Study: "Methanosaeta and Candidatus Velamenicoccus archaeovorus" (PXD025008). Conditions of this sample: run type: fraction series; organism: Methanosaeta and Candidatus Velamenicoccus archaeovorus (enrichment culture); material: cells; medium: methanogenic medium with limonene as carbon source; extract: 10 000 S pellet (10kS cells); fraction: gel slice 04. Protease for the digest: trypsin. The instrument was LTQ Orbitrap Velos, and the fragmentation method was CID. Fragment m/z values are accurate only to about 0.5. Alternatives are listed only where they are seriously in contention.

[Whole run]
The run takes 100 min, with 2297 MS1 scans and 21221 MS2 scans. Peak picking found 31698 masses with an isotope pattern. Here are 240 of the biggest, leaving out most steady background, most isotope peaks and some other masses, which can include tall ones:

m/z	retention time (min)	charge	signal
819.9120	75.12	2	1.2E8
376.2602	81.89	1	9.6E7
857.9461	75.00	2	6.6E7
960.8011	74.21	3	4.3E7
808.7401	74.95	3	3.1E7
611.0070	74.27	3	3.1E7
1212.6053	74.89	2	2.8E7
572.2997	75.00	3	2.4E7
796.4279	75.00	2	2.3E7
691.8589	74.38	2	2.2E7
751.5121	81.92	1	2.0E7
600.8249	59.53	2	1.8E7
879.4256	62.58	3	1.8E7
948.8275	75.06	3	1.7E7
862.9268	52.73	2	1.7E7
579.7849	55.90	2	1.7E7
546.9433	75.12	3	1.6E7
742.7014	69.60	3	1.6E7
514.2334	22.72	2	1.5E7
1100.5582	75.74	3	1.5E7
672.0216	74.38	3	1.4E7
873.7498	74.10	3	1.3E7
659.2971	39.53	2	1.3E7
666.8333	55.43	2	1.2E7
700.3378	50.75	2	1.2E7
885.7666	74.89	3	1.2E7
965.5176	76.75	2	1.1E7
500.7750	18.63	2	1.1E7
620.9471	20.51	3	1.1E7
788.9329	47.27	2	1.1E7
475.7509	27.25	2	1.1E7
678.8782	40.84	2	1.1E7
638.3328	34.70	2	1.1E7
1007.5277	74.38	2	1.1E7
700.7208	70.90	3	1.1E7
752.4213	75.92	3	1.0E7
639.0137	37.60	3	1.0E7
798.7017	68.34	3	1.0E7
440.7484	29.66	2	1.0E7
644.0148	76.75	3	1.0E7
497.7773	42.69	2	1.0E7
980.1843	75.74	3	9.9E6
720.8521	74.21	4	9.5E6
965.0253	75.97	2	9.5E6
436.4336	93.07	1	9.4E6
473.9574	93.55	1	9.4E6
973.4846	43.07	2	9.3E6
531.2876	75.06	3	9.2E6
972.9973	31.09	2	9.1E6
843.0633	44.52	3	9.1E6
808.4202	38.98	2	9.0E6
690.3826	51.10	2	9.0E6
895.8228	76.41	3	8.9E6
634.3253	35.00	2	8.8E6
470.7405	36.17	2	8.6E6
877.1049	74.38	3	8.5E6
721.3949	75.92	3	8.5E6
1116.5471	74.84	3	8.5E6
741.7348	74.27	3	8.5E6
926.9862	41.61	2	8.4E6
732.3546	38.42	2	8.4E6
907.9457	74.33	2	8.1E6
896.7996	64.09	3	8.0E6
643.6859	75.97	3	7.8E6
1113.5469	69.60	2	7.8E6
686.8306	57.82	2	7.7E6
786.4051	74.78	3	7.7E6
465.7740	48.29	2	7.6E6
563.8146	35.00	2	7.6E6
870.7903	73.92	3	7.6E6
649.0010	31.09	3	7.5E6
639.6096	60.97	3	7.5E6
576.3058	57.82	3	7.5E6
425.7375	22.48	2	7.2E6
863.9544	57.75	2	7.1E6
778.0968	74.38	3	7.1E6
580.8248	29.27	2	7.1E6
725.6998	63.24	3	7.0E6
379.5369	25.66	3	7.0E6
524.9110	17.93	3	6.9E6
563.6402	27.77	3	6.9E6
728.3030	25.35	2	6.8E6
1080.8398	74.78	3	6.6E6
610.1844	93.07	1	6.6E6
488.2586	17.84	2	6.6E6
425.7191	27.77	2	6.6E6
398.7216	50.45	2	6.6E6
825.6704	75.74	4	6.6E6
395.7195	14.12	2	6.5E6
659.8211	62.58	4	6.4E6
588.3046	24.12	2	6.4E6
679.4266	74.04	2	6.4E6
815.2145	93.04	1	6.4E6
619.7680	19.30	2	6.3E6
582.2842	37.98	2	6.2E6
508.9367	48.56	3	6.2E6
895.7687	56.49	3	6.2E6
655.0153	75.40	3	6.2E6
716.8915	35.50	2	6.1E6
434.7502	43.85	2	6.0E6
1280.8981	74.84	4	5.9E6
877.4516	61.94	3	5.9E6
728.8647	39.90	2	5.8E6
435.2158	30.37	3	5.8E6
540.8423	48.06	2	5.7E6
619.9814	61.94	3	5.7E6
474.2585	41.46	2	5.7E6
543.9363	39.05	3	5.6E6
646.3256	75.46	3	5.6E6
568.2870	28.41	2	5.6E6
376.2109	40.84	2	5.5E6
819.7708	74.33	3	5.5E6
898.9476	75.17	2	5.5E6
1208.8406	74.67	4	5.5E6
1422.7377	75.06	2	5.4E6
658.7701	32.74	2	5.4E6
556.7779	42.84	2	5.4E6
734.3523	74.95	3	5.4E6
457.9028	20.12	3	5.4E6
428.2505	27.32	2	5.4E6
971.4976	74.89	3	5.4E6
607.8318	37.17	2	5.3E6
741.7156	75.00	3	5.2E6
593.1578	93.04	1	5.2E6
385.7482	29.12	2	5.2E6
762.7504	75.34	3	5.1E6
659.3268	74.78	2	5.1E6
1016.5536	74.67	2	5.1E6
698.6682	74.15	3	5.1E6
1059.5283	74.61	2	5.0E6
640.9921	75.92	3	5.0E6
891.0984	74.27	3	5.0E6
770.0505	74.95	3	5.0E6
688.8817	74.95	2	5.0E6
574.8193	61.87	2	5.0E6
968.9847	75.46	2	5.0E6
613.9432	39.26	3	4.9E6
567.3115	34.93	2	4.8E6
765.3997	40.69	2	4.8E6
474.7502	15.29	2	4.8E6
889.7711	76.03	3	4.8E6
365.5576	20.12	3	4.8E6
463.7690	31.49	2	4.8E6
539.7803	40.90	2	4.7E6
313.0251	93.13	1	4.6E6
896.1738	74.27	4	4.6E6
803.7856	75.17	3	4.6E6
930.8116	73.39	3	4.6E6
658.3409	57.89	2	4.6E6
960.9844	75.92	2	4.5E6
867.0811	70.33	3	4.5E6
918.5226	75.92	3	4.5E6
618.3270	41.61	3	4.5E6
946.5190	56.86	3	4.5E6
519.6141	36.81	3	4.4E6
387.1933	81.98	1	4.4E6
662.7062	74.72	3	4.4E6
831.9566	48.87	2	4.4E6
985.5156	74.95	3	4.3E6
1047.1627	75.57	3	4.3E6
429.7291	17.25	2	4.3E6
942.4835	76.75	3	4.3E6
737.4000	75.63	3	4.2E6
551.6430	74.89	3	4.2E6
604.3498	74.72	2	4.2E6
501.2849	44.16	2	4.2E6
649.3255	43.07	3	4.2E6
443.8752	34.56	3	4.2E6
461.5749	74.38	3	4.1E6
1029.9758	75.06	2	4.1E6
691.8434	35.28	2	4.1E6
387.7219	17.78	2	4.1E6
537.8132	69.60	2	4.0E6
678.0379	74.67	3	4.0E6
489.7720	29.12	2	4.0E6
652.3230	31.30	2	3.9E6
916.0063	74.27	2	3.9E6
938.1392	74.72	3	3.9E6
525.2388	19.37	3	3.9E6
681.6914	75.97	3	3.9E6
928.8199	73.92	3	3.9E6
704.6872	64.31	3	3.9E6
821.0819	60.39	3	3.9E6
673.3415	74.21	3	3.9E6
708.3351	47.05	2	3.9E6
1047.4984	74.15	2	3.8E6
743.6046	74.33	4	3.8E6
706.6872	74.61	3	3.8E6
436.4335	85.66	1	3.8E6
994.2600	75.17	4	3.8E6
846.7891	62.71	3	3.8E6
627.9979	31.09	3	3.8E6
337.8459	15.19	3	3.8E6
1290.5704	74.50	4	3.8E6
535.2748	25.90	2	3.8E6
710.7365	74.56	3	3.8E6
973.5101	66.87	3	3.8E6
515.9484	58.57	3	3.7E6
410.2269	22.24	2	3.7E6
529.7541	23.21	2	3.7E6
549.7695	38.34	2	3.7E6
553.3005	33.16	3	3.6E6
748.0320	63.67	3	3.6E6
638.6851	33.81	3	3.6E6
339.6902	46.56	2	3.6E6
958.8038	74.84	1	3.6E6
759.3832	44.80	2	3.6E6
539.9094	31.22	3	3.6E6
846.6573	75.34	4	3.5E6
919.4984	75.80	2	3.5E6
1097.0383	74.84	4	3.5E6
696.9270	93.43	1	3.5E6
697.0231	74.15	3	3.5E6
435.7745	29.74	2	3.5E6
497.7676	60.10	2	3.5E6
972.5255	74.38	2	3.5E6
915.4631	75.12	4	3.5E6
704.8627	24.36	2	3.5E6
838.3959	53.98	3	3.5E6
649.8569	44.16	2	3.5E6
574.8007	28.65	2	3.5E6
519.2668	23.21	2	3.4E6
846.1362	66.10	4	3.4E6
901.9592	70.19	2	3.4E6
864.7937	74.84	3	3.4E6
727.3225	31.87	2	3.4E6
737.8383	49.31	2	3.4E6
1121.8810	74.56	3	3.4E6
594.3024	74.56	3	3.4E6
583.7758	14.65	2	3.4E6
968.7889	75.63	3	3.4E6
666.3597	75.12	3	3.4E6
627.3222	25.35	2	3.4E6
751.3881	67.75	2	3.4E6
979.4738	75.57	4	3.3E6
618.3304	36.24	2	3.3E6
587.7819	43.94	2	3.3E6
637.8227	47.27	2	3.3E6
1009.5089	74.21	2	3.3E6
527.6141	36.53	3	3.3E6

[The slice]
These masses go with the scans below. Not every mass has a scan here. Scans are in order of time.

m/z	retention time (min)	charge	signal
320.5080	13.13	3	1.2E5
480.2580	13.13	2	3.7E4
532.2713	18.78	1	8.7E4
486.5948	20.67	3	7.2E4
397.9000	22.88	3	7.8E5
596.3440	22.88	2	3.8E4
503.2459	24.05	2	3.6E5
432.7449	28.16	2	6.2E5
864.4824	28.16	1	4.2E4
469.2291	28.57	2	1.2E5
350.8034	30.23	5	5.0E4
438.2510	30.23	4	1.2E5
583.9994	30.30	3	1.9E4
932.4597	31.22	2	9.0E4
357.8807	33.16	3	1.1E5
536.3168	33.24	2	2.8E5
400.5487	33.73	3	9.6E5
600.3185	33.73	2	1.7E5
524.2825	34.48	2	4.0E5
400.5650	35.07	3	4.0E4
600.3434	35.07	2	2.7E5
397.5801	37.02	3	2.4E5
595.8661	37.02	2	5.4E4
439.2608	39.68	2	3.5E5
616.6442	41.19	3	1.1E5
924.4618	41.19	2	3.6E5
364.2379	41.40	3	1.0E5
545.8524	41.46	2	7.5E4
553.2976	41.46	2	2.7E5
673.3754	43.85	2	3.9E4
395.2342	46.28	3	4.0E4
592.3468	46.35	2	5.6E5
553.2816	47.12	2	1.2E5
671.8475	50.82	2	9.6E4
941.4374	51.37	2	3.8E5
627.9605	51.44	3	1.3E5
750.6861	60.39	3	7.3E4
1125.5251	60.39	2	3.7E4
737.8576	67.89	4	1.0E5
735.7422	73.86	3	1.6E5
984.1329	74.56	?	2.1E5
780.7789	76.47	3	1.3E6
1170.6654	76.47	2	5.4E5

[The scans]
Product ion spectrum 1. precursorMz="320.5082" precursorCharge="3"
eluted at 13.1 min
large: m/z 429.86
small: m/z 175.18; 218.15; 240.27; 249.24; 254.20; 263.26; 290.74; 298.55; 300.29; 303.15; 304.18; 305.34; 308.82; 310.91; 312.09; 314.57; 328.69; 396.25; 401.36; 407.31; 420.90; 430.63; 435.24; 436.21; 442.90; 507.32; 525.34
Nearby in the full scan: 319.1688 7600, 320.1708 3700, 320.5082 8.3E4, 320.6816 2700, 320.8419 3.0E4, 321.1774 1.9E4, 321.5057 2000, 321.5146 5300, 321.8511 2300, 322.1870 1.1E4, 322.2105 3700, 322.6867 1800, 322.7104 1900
Proposed sequence: TGRPLMER
Estimated probability: 99%
Not ruled out: none in contention
Labelled peaks: 218.15: y3^2; 263.26: b5^2; 304.18: y2; 328.69: b6^2; 401.36: y6^2; 429.86: y7^2; 435.24: y3; 436.21: y3 iso1; 507.32: b5-18; 525.34: b5

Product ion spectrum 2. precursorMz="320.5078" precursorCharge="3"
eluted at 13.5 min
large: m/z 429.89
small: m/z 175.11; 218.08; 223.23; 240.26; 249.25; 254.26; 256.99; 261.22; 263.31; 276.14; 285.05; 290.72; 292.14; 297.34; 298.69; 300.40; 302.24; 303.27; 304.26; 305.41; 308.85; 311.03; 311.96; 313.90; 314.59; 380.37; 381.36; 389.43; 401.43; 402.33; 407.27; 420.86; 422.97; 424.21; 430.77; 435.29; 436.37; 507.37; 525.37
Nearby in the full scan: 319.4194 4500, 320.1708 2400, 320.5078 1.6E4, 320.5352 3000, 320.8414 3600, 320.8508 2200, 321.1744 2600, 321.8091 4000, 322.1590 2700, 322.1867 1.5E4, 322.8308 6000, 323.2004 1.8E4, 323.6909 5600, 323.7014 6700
Same precursor as scan 1 and at about the same time. Shared peaks include that scan's b5, y2, y3, y6^2 and y7^2.
Proposed sequence: TGRPLMER
Estimated probability: 99%
Not ruled out: none in contention
Labelled peaks: 304.26: y2; 401.43: y6^2; 429.89: y7^2; 435.29: y3; 436.37: y3 iso1; 525.37: b5

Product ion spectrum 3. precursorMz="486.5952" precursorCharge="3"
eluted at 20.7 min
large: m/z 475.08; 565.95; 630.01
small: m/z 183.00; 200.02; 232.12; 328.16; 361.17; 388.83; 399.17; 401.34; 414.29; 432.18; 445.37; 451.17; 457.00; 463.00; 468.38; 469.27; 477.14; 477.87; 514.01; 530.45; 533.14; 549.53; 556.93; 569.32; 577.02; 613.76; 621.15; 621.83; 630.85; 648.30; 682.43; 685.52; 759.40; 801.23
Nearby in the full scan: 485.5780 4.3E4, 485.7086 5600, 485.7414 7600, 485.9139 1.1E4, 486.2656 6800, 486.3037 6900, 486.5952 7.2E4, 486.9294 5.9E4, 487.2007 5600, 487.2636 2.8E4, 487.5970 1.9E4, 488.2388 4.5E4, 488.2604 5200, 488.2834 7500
Proposed sequence: AQQAGIIKDTAEGR
Estimated probability: 99%
Not ruled out: none in contention
Labelled peaks: 183.00: b2-17; 200.02: b2; 361.17: y3; 388.83: y7^2; 432.18: y4; 445.37: y8^2; 514.01: b10^2; 530.45: y10^2; 565.95: y11^2; 621.15: y12-18^2 or y12-17^2; 630.01: y12^2; 648.30: y6; 759.40: y7-17

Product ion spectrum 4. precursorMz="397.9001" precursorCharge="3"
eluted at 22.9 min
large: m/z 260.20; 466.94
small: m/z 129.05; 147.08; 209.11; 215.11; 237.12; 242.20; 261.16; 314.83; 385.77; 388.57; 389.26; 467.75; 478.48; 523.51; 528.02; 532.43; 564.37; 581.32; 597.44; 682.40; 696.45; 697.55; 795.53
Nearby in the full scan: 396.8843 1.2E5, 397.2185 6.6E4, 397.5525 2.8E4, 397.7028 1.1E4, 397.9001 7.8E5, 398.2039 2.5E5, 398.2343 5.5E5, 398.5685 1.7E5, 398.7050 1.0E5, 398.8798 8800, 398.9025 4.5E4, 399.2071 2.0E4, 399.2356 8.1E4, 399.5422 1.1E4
Proposed sequence: HVVIDRPDIK
Estimated probability: 99%
Not ruled out: none in contention
Labelled peaks: 129.05: y1-18; 237.12: b2; 242.20: y2-18; 260.20: y2; 466.94: b8^2; 478.48: y8^2; 523.51: b9^2; 528.02: y9^2; 564.37: b5

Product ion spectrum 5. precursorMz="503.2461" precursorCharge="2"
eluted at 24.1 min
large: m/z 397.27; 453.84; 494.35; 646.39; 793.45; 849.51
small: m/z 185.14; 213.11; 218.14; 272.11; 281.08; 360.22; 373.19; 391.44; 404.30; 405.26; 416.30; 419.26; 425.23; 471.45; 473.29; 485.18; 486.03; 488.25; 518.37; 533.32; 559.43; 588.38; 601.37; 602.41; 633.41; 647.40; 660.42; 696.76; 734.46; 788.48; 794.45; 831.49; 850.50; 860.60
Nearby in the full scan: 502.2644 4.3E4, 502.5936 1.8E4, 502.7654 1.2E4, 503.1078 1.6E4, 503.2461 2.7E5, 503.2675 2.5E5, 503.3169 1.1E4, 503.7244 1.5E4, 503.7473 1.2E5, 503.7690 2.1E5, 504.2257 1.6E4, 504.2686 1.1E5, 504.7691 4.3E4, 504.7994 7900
Proposed sequence: GVDTDITER
Estimated probability: 99%
Not ruled out: none in contention
Labelled peaks: 272.11: b3; 373.19: b4; 405.26: y3; 425.23: y7^2; 488.25: b5; 494.35: p-18^2; 518.37: y4; 601.37: b6; 633.41: y5; 734.46: y6; 849.51: y7; 850.50: y7 iso1

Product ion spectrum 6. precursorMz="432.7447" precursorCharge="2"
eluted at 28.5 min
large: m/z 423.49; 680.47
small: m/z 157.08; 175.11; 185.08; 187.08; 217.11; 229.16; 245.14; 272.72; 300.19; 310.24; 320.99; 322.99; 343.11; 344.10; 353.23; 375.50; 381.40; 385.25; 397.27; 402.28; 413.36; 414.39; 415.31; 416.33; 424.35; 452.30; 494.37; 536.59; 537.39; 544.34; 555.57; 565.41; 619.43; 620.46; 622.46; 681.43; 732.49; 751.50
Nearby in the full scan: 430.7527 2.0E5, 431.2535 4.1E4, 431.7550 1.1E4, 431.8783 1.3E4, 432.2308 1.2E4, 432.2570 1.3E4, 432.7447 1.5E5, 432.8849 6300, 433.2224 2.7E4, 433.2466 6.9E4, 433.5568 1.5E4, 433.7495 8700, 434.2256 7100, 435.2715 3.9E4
Proposed sequence: LADLAYAK
Estimated probability: 98%
Not ruled out: none in contention
Labelled peaks: 157.08: a2; 185.08: b2; 300.19: b3; 381.40: y3; 413.36: b4; 423.49: p-18^2; 452.30: y4; 565.41: y5; 619.43: a6; 680.47: y6; 681.43: y6 iso1; 751.50: y7

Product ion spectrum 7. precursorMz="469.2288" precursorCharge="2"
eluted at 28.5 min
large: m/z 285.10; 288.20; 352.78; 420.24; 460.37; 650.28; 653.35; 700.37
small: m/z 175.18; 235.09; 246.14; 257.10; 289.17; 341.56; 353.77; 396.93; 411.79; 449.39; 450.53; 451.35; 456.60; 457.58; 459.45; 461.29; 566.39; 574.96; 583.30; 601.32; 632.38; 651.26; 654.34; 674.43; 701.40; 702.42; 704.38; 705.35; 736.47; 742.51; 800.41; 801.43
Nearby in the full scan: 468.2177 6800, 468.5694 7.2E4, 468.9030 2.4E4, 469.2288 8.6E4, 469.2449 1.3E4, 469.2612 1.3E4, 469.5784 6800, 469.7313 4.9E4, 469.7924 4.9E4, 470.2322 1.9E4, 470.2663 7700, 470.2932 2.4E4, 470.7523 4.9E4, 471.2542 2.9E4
Proposed sequence: HFSYDLR
Estimated probability: 85%
Not ruled out: none in contention
Labelled peaks: 175.18: y1; 257.10: a2; 285.10: b2; 288.20: y2; 460.37: p-18^2; 566.39: y4; 632.38: b5-18; 650.28: b5; 651.26: b5 iso1; 653.35: y5; 654.34: y5 iso1; 800.41: y6; 801.43: y6 iso1

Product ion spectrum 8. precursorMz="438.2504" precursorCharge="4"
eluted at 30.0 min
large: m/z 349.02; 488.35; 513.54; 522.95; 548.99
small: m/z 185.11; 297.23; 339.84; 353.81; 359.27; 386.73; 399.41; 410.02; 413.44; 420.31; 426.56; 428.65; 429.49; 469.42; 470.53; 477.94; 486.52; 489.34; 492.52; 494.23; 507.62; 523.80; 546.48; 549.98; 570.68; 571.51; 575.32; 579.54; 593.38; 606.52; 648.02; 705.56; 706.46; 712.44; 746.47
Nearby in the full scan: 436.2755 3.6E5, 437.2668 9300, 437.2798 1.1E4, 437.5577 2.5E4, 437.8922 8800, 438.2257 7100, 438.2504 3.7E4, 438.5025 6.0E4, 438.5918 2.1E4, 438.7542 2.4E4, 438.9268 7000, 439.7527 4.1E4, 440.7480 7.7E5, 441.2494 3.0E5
Proposed sequence: IVKN(deam)HIPETISDKVR
Estimated probability: 95%
Not ruled out: none in contention
Labelled peaks: 185.11: a2; 297.23: b5^2; 349.02: y9^3; 353.81: b6^2; 359.27: y6^2; 410.02: y7^2; 513.54: y13^3; 522.95: y9^2; 546.48: y14^3; 575.32: b5-18; 579.54: y10^2; 593.38: b5; 648.02: y11^2; 705.56: y12^2

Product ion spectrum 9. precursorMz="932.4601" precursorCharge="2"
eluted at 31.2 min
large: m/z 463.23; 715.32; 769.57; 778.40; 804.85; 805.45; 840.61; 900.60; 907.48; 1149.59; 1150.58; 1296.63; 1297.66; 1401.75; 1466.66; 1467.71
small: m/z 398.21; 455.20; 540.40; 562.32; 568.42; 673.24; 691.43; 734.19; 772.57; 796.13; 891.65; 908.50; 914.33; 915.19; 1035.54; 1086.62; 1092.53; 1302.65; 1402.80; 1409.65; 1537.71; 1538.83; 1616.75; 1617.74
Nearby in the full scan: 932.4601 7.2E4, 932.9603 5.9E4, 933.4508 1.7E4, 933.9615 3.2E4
Proposed sequence: ALAAAGIM(ox)GGQESEVSGATK
Estimated probability: 99%
Not ruled out: none in contention
Labelled peaks: 398.21: b5; 455.20: b6; 463.23: y5; 540.40: a7; 562.32: y6; 568.42: b7; 691.43: y7; 715.32: b8; 734.19: y15^2; 769.57: y16^2; 772.57: b9; 778.40: y8; 796.13: y17-18^2; 804.85: y17^2; 840.61: y18^2; 907.48: y9; 908.50: y9 iso1; 1035.54: y10; 1086.62: b12; 1092.53: y11; 1149.59: y12; 1150.58: y12 iso1; 1296.63: y13; 1297.66: y13 iso1; 1302.65: b14; 1401.75: b15; 1402.80: b15 iso1; 1409.65: y14; 1466.66: y15; 1467.71: y15 iso1; 1537.71: y16; 1538.83: y16 iso1; 1616.75: b18; 1617.74: b18 iso1

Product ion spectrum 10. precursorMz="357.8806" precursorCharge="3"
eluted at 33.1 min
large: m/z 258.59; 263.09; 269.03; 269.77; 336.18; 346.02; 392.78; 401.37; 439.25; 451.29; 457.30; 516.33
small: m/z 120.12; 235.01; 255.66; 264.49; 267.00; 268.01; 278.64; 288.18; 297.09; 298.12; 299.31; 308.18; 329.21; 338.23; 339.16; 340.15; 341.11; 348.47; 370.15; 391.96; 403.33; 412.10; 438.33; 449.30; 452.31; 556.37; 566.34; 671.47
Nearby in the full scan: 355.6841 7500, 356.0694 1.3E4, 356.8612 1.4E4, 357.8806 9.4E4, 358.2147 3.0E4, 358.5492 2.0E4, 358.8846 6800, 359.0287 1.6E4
Proposed sequence: RGGVSVDLLR
Estimated probability: 99%
Not ruled out: none in contention
Labelled peaks: 269.77: b6-18^2; 278.64: b6^2; 288.18: y2; 308.18: y5^2; 336.18: b7^2; 401.37: y3; 439.25: b5-18; 457.30: b5; 516.33: y4; 556.37: b6; 671.47: b7

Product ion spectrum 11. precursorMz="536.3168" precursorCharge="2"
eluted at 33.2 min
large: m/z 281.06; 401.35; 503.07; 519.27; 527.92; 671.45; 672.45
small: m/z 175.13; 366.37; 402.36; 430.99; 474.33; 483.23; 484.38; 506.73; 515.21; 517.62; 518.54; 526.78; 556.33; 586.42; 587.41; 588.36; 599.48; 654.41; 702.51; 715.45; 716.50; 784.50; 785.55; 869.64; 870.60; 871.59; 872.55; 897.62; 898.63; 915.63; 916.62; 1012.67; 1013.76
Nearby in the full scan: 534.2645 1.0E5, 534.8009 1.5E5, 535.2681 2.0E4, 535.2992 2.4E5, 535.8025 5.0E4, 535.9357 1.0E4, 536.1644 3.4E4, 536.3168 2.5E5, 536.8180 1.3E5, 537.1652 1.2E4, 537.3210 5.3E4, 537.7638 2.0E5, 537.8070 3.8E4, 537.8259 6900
The same neutral mass as scan 10, in a different charge state and at about the same time. The peaks in common include that scan's b6, b7 and y3.
Proposed sequence: RGGVSVDLLR
Estimated probability: 99%
Not ruled out: none in contention
Labelled peaks: 175.13: y1; 401.35: y3; 402.36: y3 iso1; 556.33: b6; 654.41: b7-17; 671.45: b7; 672.45: b7 iso1; 702.51: y6; 784.50: b8; 785.55: b8 iso1; 869.64: a9; 897.62: b9; 915.63: y9; 916.62: y9 iso1

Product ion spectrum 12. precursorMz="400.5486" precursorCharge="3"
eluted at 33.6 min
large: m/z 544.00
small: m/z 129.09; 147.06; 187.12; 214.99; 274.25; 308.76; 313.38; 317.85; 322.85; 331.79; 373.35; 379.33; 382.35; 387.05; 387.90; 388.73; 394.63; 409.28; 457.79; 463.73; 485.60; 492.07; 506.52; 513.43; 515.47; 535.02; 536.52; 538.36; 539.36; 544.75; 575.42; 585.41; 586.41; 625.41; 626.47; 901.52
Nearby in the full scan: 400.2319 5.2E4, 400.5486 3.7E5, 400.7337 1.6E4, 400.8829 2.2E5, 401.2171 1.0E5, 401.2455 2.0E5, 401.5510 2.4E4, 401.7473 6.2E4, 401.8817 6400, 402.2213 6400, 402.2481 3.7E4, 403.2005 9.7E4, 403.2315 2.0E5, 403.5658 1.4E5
Proposed sequence: LGKEFSEYVK
Estimated probability: 99%
Not ruled out: none in contention
Labelled peaks: 313.38: y5^2; 322.85: b6-18^2; 331.79: b6^2; 409.28: y3; 515.47: y8^2; 535.02: y9-18^2; 538.36: y4; 539.36: y4 iso1; 544.00: y9^2; 575.42: b5; 625.41: y5; 626.47: y5 iso1; 901.52: y7

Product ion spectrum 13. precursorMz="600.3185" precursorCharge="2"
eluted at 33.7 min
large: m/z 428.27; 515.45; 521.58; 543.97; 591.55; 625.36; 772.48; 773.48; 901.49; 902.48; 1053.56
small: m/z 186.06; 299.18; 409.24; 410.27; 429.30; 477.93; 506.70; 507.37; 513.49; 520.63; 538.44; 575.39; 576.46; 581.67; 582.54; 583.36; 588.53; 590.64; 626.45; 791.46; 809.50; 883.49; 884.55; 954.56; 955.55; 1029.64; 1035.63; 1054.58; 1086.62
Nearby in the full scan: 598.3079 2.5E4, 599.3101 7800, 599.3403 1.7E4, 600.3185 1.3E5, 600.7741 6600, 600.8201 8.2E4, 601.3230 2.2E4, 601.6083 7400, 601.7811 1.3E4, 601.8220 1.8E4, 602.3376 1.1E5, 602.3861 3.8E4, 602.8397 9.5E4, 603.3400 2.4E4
The same neutral mass as scan 12, in a different charge state and at about the same time. The peaks in common include that scan's b5, y3, y4, y5, y7, y8^2 and y9^2.
Proposed sequence: LGKEFSEYVK
Estimated probability: 99%
Not ruled out: none in contention
Labelled peaks: 299.18: b3; 409.24: y3; 428.27: b4; 429.30: b4 iso1; 477.93: b8^2; 515.45: y8^2; 538.44: y4; 543.97: y9^2; 575.39: b5; 576.46: b5 iso1; 591.55: p-18^2; 625.36: y5; 626.45: y5 iso1; 772.48: y6; 791.46: b7; 883.49: y7-18; 901.49: y7; 902.48: y7 iso1; 954.56: b8; 955.55: b8 iso1; 1029.64: y8; 1035.63: b9-18; 1053.56: b9; 1054.58: b9 iso1; 1086.62: y9

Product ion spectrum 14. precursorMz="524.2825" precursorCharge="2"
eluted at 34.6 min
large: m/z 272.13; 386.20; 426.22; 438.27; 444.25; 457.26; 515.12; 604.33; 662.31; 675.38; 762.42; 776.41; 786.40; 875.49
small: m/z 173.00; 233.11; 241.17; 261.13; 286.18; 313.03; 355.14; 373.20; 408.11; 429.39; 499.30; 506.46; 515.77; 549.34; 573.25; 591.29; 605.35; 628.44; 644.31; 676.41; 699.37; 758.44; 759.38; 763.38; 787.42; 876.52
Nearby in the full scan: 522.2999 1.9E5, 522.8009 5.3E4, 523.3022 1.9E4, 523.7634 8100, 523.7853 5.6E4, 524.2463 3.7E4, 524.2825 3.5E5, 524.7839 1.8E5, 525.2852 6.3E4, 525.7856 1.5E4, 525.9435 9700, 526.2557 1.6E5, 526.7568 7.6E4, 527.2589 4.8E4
Proposed sequence: TALSAFANPR
Estimated probability: 99%
Not ruled out: none in contention
Labelled peaks: 173.00: b2; 272.13: y2; 286.18: b3; 355.14: b4-18; 373.20: b4; 386.20: y3; 426.22: b5-18; 429.39: y8-18^2; 438.27: y8^2; 444.25: b5; 457.26: y4; 515.12: p-18^2; 573.25: b6-18; 591.29: b6; 604.33: y5; 605.35: y5 iso1; 644.31: b7-18; 662.31: b7; 675.38: y6; 676.41: y6 iso1; 758.44: b8-18; 759.38: b8-17; 762.42: y7; 763.38: y7 iso1; 776.41: b8; 875.49: y8; 876.52: y8 iso1

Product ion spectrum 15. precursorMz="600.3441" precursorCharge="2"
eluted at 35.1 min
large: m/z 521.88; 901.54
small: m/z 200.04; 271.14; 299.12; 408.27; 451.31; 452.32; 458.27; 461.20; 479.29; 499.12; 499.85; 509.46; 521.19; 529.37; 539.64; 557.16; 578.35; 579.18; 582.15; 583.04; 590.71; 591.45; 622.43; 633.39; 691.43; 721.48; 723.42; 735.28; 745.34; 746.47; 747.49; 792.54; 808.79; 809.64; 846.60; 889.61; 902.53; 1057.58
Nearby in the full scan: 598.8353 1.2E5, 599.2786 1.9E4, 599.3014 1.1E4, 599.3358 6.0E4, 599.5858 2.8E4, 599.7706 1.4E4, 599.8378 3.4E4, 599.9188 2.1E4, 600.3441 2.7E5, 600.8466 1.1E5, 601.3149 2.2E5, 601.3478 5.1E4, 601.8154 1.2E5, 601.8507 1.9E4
Proposed sequence: AAGVPIIVAM(ox)NK
Estimated probability: 99%
Not ruled out: none in contention
Labelled peaks: 200.04: b3; 271.14: a4; 299.12: b4; 451.31: y8^2; 479.29: y4; 578.35: y5; 579.18: y5 iso1; 591.45: p-18^2; 622.43: b7; 691.43: y6; 721.48: b8; 792.54: b9; 901.54: y8; 902.53: y8 iso1

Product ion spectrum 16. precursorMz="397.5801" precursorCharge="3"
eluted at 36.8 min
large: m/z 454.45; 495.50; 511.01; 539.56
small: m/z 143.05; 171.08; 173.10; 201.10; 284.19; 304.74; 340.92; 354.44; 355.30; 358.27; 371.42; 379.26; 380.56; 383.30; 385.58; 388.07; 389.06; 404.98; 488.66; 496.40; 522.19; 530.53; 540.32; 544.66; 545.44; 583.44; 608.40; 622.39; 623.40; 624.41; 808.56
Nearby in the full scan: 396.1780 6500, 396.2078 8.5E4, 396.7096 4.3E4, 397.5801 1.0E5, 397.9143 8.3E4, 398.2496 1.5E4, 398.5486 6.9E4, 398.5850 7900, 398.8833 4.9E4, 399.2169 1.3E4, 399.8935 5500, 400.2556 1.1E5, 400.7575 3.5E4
Proposed sequence: LGLVTVLHNPK
Estimated probability: 99%
Not ruled out: none in contention
Labelled peaks: 171.08: b2; 404.98: y7^2; 454.45: y8^2; 495.50: y4; 496.40: y4 iso1; 511.01: y9^2; 539.56: y10^2; 608.40: y5

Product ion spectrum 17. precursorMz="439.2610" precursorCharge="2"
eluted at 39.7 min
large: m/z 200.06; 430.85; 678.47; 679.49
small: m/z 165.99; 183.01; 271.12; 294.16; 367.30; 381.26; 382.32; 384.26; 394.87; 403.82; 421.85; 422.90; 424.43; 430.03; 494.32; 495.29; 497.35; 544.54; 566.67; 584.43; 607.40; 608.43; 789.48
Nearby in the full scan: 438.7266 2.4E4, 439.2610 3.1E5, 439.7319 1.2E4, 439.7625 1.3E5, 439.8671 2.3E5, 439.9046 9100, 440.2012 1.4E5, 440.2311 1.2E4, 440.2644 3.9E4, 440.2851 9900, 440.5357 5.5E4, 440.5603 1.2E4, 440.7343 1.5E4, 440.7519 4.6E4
Proposed sequence: AQALLSFK
Estimated probability: 99%
Not ruled out: none in contention
Labelled peaks: 183.01: b2-17; 200.06: b2; 271.12: b3; 381.26: y3; 382.32: y3 iso1; 384.26: b4; 394.87: y7-18^2; 403.82: y7^2; 494.32: y4; 495.29: y4 iso1; 497.35: b5; 584.43: b6; 607.40: y5; 608.43: y5 iso1; 678.47: y6; 679.49: y6 iso1; 789.48: y7-17

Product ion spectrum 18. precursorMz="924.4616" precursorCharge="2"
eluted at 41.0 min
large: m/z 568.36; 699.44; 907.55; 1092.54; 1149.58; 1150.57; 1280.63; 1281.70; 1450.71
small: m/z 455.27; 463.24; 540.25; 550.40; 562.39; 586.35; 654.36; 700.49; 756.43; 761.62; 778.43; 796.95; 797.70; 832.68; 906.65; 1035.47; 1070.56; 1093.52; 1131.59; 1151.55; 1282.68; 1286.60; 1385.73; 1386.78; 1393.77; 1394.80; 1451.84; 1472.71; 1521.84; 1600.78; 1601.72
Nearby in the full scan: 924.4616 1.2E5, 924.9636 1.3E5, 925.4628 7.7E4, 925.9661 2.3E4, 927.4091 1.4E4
Relative to scan 9, the neutral mass is about 16.00 Da lighter. The peaks in common include that scan's b7, y5, y6, y8, y9, y10, y11 and y12. Shifted by that mass: scan 9's b8 to 699.44, b9 to 756.43, b12 to 1070.56, b14 to 1286.60, b15 to 1385.73.
Proposed sequence: ALAAAGIMGGQESEVSGATK
Estimated probability: 99%
Not ruled out: none in contention
Labelled peaks: 455.27: b6; 463.24: y5; 540.25: a7; 550.40: b7-18; 562.39: y6; 568.36: b7; 699.44: b8; 700.49: b8 iso1; 756.43: b9; 761.62: y16^2; 778.43: y8; 796.95: y17^2; 832.68: y18^2; 907.55: y9; 1035.47: y10; 1070.56: b12; 1092.54: y11; 1093.52: y11 iso1; 1131.59: y12-18; 1149.58: y12; 1150.57: y12 iso1; 1280.63: y13; 1281.70: y13 iso1; 1286.60: b14; 1385.73: b15; 1386.78: b15 iso1; 1393.77: y14; 1394.80: y14 iso1; 1450.71: y15; 1451.84: y15 iso1; 1472.71: b16; 1521.84: y16; 1600.78: b18; 1601.72: b18 iso1

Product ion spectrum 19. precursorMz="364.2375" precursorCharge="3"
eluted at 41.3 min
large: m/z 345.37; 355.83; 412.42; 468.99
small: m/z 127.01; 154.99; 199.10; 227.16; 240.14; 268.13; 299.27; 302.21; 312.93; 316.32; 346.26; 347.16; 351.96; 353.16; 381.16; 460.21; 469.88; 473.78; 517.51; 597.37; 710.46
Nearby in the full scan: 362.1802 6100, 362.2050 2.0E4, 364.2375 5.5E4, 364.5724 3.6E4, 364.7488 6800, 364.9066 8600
Proposed sequence: GPLLLHVITK
Estimated probability: 99%
Not ruled out: none in contention
Labelled peaks: 127.01: a2; 154.99: b2; 268.13: b3; 299.27: y5^2; 312.93: y8^3; 345.37: y9^3; 353.16: a4; 355.83: y6^2; 381.16: b4; 412.42: y7^2; 460.21: y4; 468.99: y8^2; 597.37: y5; 710.46: y6

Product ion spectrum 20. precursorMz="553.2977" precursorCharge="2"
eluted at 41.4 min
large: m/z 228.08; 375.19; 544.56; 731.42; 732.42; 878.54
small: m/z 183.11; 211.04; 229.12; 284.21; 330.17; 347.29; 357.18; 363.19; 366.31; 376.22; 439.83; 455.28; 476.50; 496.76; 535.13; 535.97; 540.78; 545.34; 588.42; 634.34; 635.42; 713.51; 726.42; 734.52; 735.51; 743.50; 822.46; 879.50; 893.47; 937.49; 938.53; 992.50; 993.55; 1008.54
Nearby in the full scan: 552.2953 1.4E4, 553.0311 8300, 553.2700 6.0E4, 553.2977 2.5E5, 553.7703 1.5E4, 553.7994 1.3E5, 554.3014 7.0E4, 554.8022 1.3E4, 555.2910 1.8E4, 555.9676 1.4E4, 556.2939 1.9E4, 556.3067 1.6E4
Proposed sequence: INFPGTLSEK
Estimated probability: 99%
Not ruled out: none in contention
Labelled peaks: 211.04: b2-17; 228.08: b2; 357.18: b3-18; 363.19: y3; 375.19: b3; 376.22: b3 iso1; 439.83: y8^2; 455.28: b4-17; 496.76: y9^2; 544.56: p-18^2; 634.34: y6; 635.42: y6 iso1; 726.42: b7-17; 731.42: y7; 732.42: y7 iso1; 743.50: b7; 878.54: y8; 879.50: y8 iso1; 992.50: y9; 993.55: y9 iso1

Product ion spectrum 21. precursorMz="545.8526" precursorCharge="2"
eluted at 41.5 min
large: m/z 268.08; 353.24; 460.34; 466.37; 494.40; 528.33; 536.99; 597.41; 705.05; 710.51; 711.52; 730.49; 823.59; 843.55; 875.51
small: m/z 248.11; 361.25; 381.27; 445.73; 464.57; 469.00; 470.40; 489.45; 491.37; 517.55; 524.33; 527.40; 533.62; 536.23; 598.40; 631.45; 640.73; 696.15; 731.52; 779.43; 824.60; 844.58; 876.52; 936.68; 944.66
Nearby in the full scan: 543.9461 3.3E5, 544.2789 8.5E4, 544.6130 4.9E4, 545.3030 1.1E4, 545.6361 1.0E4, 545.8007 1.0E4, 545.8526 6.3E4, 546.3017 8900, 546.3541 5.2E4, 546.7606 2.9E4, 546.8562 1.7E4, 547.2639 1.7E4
Same neutral mass as scan 19, in a different charge state and at about the same time. Recurring here: that scan's b3, b4, y4, y5, y6 and y8^2.
Proposed sequence: GPLLLHVITK
Estimated probability: 99%
Not ruled out: none in contention
Labelled peaks: 248.11: y2; 268.08: b3; 353.24: a4; 361.25: y3; 381.27: b4; 460.34: y4; 466.37: a5; 469.00: y8^2; 494.40: b5; 517.55: y9^2; 536.99: p-18^2; 597.41: y5; 598.40: y5 iso1; 631.45: b6; 710.51: y6; 711.52: y6 iso1; 730.49: b7; 731.52: b7 iso1; 823.59: y7; 824.60: y7 iso1; 843.55: b8; 844.58: b8 iso1; 936.68: y8; 944.66: b9

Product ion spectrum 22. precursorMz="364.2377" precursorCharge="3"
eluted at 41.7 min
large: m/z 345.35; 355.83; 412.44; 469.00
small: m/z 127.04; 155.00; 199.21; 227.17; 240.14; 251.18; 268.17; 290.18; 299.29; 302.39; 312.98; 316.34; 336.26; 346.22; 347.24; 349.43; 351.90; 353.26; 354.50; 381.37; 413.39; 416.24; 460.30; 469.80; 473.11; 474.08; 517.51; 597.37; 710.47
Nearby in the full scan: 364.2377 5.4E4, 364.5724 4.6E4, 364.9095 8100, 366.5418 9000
The same precursor as scan 19 and at about the same time. Shared peaks include that scan's y4, y5, y5^2, y6, y6^2, y7^2, y8^2 and y9^3.
Proposed sequence: GPLLLHVITK
Estimated probability: 99%
Not ruled out: none in contention
Labelled peaks: 127.04: a2; 155.00: b2; 268.17: b3; 299.29: y5^2; 345.35: y9^3; 353.26: a4; 355.83: y6^2; 412.44: y7^2; 460.30: y4; 469.00: y8^2; 597.37: y5; 710.47: y6

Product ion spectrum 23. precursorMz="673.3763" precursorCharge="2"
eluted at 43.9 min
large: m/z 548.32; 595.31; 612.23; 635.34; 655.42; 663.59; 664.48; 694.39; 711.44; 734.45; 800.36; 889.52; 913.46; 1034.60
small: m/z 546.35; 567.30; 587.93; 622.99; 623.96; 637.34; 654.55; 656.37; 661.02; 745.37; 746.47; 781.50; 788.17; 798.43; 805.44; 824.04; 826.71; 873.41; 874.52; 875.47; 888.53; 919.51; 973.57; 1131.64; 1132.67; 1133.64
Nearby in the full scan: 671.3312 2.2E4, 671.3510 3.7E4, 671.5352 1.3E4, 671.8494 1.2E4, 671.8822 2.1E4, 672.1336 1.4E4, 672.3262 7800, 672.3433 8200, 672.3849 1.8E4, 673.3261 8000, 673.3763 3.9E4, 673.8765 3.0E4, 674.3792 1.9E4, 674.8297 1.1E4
Proposed sequence: VLVDNAVSPIYR
Estimated probability: 99%
Not ruled out: none in contention
Labelled peaks: 548.32: y4; 567.30: y10^2; 595.31: b6-17; 635.34: y5; 694.39: b7-17; 711.44: b7; 734.45: y6; 781.50: b8-17; 798.43: b8; 805.44: y7; 919.51: y8; 1034.60: y9; 1133.64: y10

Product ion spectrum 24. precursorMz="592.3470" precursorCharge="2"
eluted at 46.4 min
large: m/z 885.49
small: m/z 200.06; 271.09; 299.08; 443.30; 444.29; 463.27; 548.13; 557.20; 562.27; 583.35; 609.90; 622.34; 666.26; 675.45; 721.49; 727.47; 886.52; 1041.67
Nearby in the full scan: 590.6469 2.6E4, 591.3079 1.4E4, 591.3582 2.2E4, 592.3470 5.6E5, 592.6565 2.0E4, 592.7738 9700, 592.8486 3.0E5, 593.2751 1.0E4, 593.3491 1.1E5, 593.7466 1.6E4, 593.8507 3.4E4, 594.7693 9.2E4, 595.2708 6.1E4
Relative to scan 15, the neutral mass is about 15.99 Da lighter. Shared peaks include that scan's b3, b4, b7 and b8. Moved by the same mass, divided by the ion's charge: scan 15's y4 to 463.27, y5 to 562.27, y8 to 885.49, y8^2 to 443.30.
Proposed sequence: AAGVPIIVAMNK
Estimated probability: 99%
Not ruled out: none in contention
Labelled peaks: 200.06: b3; 271.09: a4; 299.08: b4; 443.30: y8^2; 463.27: y4; 562.27: y5; 583.35: p-18^2; 622.34: b7; 721.49: b8; 885.49: y8; 886.52: y8 iso1; 1041.67: y10

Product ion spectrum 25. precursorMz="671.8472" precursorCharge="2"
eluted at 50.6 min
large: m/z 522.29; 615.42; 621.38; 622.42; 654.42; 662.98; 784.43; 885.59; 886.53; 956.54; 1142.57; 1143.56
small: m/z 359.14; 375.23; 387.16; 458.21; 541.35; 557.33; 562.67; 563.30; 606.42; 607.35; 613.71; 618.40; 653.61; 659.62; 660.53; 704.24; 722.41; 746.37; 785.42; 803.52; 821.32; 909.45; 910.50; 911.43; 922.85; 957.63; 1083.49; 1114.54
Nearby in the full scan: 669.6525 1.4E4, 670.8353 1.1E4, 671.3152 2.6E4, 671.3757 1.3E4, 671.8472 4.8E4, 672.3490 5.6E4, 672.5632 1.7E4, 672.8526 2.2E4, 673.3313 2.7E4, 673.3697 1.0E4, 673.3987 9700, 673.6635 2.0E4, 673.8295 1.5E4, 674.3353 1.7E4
Proposed sequence: VTGEATYVFDLK
Estimated probability: 99%
Not ruled out: none in contention
Labelled peaks: 359.14: a4; 375.23: y3; 387.16: b4; 458.21: b5; 522.29: y4; 541.35: b6-18; 621.38: y5; 622.42: y11^2; 662.98: p-18^2; 704.24: b7-18; 722.41: b7; 784.43: y6; 785.42: y6 iso1; 821.32: b8; 885.59: y7; 886.53: y7 iso1; 956.54: y8; 957.63: y8 iso1; 1083.49: b10; 1142.57: y10; 1143.56: y10 iso1

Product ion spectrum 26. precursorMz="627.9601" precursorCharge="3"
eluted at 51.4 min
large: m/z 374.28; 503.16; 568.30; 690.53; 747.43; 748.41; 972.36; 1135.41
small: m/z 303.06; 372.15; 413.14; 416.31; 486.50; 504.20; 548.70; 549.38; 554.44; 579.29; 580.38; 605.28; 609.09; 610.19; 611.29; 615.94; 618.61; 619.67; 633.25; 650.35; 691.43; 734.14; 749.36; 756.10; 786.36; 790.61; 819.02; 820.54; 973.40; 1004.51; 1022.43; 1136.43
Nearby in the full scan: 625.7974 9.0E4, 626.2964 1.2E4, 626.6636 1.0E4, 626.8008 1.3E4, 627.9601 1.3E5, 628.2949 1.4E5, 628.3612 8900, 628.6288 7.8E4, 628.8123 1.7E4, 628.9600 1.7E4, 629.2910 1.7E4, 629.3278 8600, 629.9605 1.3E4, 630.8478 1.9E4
Proposed sequence: LEEMPGEEGYPAYLGAR
Estimated probability: 99%
Not ruled out: none in contention
Labelled peaks: 303.06: y3; 372.15: b3; 374.28: y7^2; 416.31: y4; 503.16: b4; 504.20: b4 iso1; 548.70: y10^2; 568.30: b10^2; 579.29: y5; 580.38: y5 iso1; 650.35: y6; 690.53: y13^2; 747.43: y7; 748.41: y7 iso1; 756.10: y14^2; 786.36: b7; 819.02: b15^2; 820.54: y15^2; 972.36: b9; 973.40: b9 iso1; 1135.41: b10; 1136.43: b10 iso1

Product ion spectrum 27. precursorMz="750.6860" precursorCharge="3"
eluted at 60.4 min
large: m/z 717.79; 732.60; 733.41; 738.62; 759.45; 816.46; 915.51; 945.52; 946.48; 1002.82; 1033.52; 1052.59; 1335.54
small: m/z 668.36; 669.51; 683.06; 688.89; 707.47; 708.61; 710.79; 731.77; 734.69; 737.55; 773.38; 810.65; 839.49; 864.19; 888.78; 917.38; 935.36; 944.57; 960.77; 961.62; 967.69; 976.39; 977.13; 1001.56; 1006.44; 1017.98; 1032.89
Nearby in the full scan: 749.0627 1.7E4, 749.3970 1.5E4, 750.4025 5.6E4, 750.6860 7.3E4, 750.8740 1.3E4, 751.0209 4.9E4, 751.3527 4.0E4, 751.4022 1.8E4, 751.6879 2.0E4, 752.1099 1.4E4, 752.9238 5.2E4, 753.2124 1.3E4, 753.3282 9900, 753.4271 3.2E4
Proposed sequence: GTTGSEEMAAAAEEVGGEVEVVK
Estimated probability: 90%
Not ruled out: none in contention
Labelled peaks: 668.36: b14^2; 717.79: b15^2; 737.55: b16-18^2; 759.45: y7; 816.46: y8; 839.49: b18^2; 915.51: y9; 917.38: b10-18; 935.36: b10; 944.57: b20-18^2; 967.69: y19^2; 1006.44: b11; 1052.59: b22^2; 1335.54: b14

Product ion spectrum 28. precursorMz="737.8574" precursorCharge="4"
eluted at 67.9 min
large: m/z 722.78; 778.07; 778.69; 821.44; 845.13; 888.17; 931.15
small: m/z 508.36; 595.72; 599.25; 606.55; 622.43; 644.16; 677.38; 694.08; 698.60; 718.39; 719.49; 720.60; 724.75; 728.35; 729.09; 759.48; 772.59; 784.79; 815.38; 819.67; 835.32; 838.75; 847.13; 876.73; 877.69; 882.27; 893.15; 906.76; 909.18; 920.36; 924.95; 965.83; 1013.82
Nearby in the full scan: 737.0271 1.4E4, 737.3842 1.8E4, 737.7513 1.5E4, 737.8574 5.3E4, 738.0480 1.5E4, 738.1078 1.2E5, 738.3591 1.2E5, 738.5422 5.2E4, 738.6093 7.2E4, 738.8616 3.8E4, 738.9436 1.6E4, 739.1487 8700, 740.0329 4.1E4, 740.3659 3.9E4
Proposed sequence: GTEEAEGDMVIFDFGDKTGTLINPHVR
Estimated probability: 99%
Not ruled out: none in contention
Labelled peaks: 508.36: y4; 599.25: b6-18; 606.55: y16^3; 622.43: y5; 644.16: y17^3; 718.39: y6-17; 778.07: y14^2; 821.44: y22^3; 835.32: y15^2; 845.13: y23^3; 888.17: y24^3; 909.18: y16^2; 920.36: b9; 931.15: y25^3; 965.83: y17^2

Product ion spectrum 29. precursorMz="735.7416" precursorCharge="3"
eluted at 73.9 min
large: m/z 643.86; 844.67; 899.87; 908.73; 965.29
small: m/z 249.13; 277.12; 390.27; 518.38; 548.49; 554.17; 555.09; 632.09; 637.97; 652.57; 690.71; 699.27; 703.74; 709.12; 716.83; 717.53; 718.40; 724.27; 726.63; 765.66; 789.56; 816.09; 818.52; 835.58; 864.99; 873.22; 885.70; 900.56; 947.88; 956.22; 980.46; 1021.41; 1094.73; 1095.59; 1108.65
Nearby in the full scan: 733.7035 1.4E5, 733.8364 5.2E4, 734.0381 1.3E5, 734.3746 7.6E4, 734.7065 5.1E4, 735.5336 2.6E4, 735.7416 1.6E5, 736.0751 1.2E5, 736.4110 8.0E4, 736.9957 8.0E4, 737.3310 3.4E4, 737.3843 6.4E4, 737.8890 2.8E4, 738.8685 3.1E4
Proposed sequence: YLLQGTILTDVDETVAGIKR
Estimated probability: 99%
Not ruled out: none in contention
Labelled peaks: 249.13: a2; 277.12: b2; 390.27: b3; 518.38: b4; 652.57: y12^2; 709.12: y13^2; 765.66: y14^2; 789.56: b7; 816.09: y15^2; 835.58: y16-18^2; 844.67: y16^2; 899.87: y17-18^2 or y17-17^2; 908.73: y17^2; 956.22: y18-18^2; 965.29: y18^2

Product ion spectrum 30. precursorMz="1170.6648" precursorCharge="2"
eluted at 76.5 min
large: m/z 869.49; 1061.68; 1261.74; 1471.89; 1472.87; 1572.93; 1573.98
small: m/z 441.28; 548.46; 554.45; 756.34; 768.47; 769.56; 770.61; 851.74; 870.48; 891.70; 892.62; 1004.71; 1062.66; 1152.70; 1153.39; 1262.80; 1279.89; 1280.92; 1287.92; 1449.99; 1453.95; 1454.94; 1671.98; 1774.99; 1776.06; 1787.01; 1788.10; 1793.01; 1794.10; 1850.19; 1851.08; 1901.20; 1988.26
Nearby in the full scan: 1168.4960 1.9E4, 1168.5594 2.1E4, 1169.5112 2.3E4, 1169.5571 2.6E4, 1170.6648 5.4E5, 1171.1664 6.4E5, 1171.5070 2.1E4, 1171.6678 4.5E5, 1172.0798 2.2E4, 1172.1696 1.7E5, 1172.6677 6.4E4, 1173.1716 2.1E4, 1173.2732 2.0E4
Proposed sequence: DVLLLDVTPLSLGIETLGGVSTK
Estimated probability: 99%
Not ruled out: none in contention
Labelled peaks: 441.28: b4; 548.46: y6; 554.45: b5; 768.47: b7; 769.56: b7 iso1; 851.74: b8-18; 869.49: b8; 870.48: b8 iso1; 891.70: y9; 892.62: y9 iso1; 1004.71: y10; 1061.68: y11; 1062.66: y11 iso1; 1261.74: y13; 1262.80: y13 iso1; 1279.89: b12; 1280.92: b12 iso1; 1449.99: b14; 1453.95: y15-18; 1471.89: y15; 1472.87: y15 iso1; 1572.93: y16; 1573.98: y16 iso1; 1671.98: y17; 1774.99: b17-18; 1776.06: b17-18 iso1; 1787.01: y18; 1788.10: y18 iso1; 1793.01: b17; 1794.10: b17 iso1; 1850.19: b18; 1851.08: b18 iso1; 1988.26: b20-18

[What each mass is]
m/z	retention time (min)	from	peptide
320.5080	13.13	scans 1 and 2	TGRPLMER
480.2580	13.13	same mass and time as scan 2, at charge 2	TGRPLMER
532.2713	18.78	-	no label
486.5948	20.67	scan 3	AQQAGIIKDTAEGR
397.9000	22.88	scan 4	HVVIDRPDIK
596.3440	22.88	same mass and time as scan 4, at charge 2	HVVIDRPDIK
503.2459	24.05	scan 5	GVDTDITER
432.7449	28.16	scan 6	LADLAYAK
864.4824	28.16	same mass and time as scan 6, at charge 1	LADLAYAK
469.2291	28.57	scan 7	HFSYDLR
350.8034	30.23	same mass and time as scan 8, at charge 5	IVKN(deam)HIPETISDKVR
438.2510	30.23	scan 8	IVKN(deam)HIPETISDKVR
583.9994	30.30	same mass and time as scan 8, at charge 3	IVKN(deam)HIPETISDKVR
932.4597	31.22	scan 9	ALAAAGIM(ox)GGQESEVSGATK
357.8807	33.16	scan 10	RGGVSVDLLR
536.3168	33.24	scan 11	RGGVSVDLLR
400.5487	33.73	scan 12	LGKEFSEYVK
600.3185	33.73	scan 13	LGKEFSEYVK
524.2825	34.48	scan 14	TALSAFANPR
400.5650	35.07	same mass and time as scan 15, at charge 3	AAGVPIIVAM(ox)NK
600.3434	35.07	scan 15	AAGVPIIVAM(ox)NK
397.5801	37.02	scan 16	LGLVTVLHNPK
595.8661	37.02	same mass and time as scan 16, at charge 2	LGLVTVLHNPK
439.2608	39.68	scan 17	AQALLSFK
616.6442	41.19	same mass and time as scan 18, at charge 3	ALAAAGIMGGQESEVSGATK
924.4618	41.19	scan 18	ALAAAGIMGGQESEVSGATK
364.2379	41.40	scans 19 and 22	GPLLLHVITK
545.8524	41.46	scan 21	GPLLLHVITK
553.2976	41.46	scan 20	INFPGTLSEK
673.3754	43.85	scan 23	VLVDNAVSPIYR
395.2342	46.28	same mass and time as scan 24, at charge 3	AAGVPIIVAMNK
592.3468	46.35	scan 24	AAGVPIIVAMNK
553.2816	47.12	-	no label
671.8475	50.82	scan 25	VTGEATYVFDLK
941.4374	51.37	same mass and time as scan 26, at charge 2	LEEMPGEEGYPAYLGAR
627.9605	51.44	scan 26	LEEMPGEEGYPAYLGAR
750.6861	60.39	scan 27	GTTGSEEMAAAAEEVGGEVEVVK
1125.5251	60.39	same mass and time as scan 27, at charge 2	GTTGSEEMAAAAEEVGGEVEVVK
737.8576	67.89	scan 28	GTEEAEGDMVIFDFGDKTGTLINPHVR
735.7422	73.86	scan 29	YLLQGTILTDVDETVAGIKR
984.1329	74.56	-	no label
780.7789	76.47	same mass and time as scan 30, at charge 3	DVLLLDVTPLSLGIETLGGVSTK
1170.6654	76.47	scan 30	DVLLLDVTPLSLGIETLGGVSTK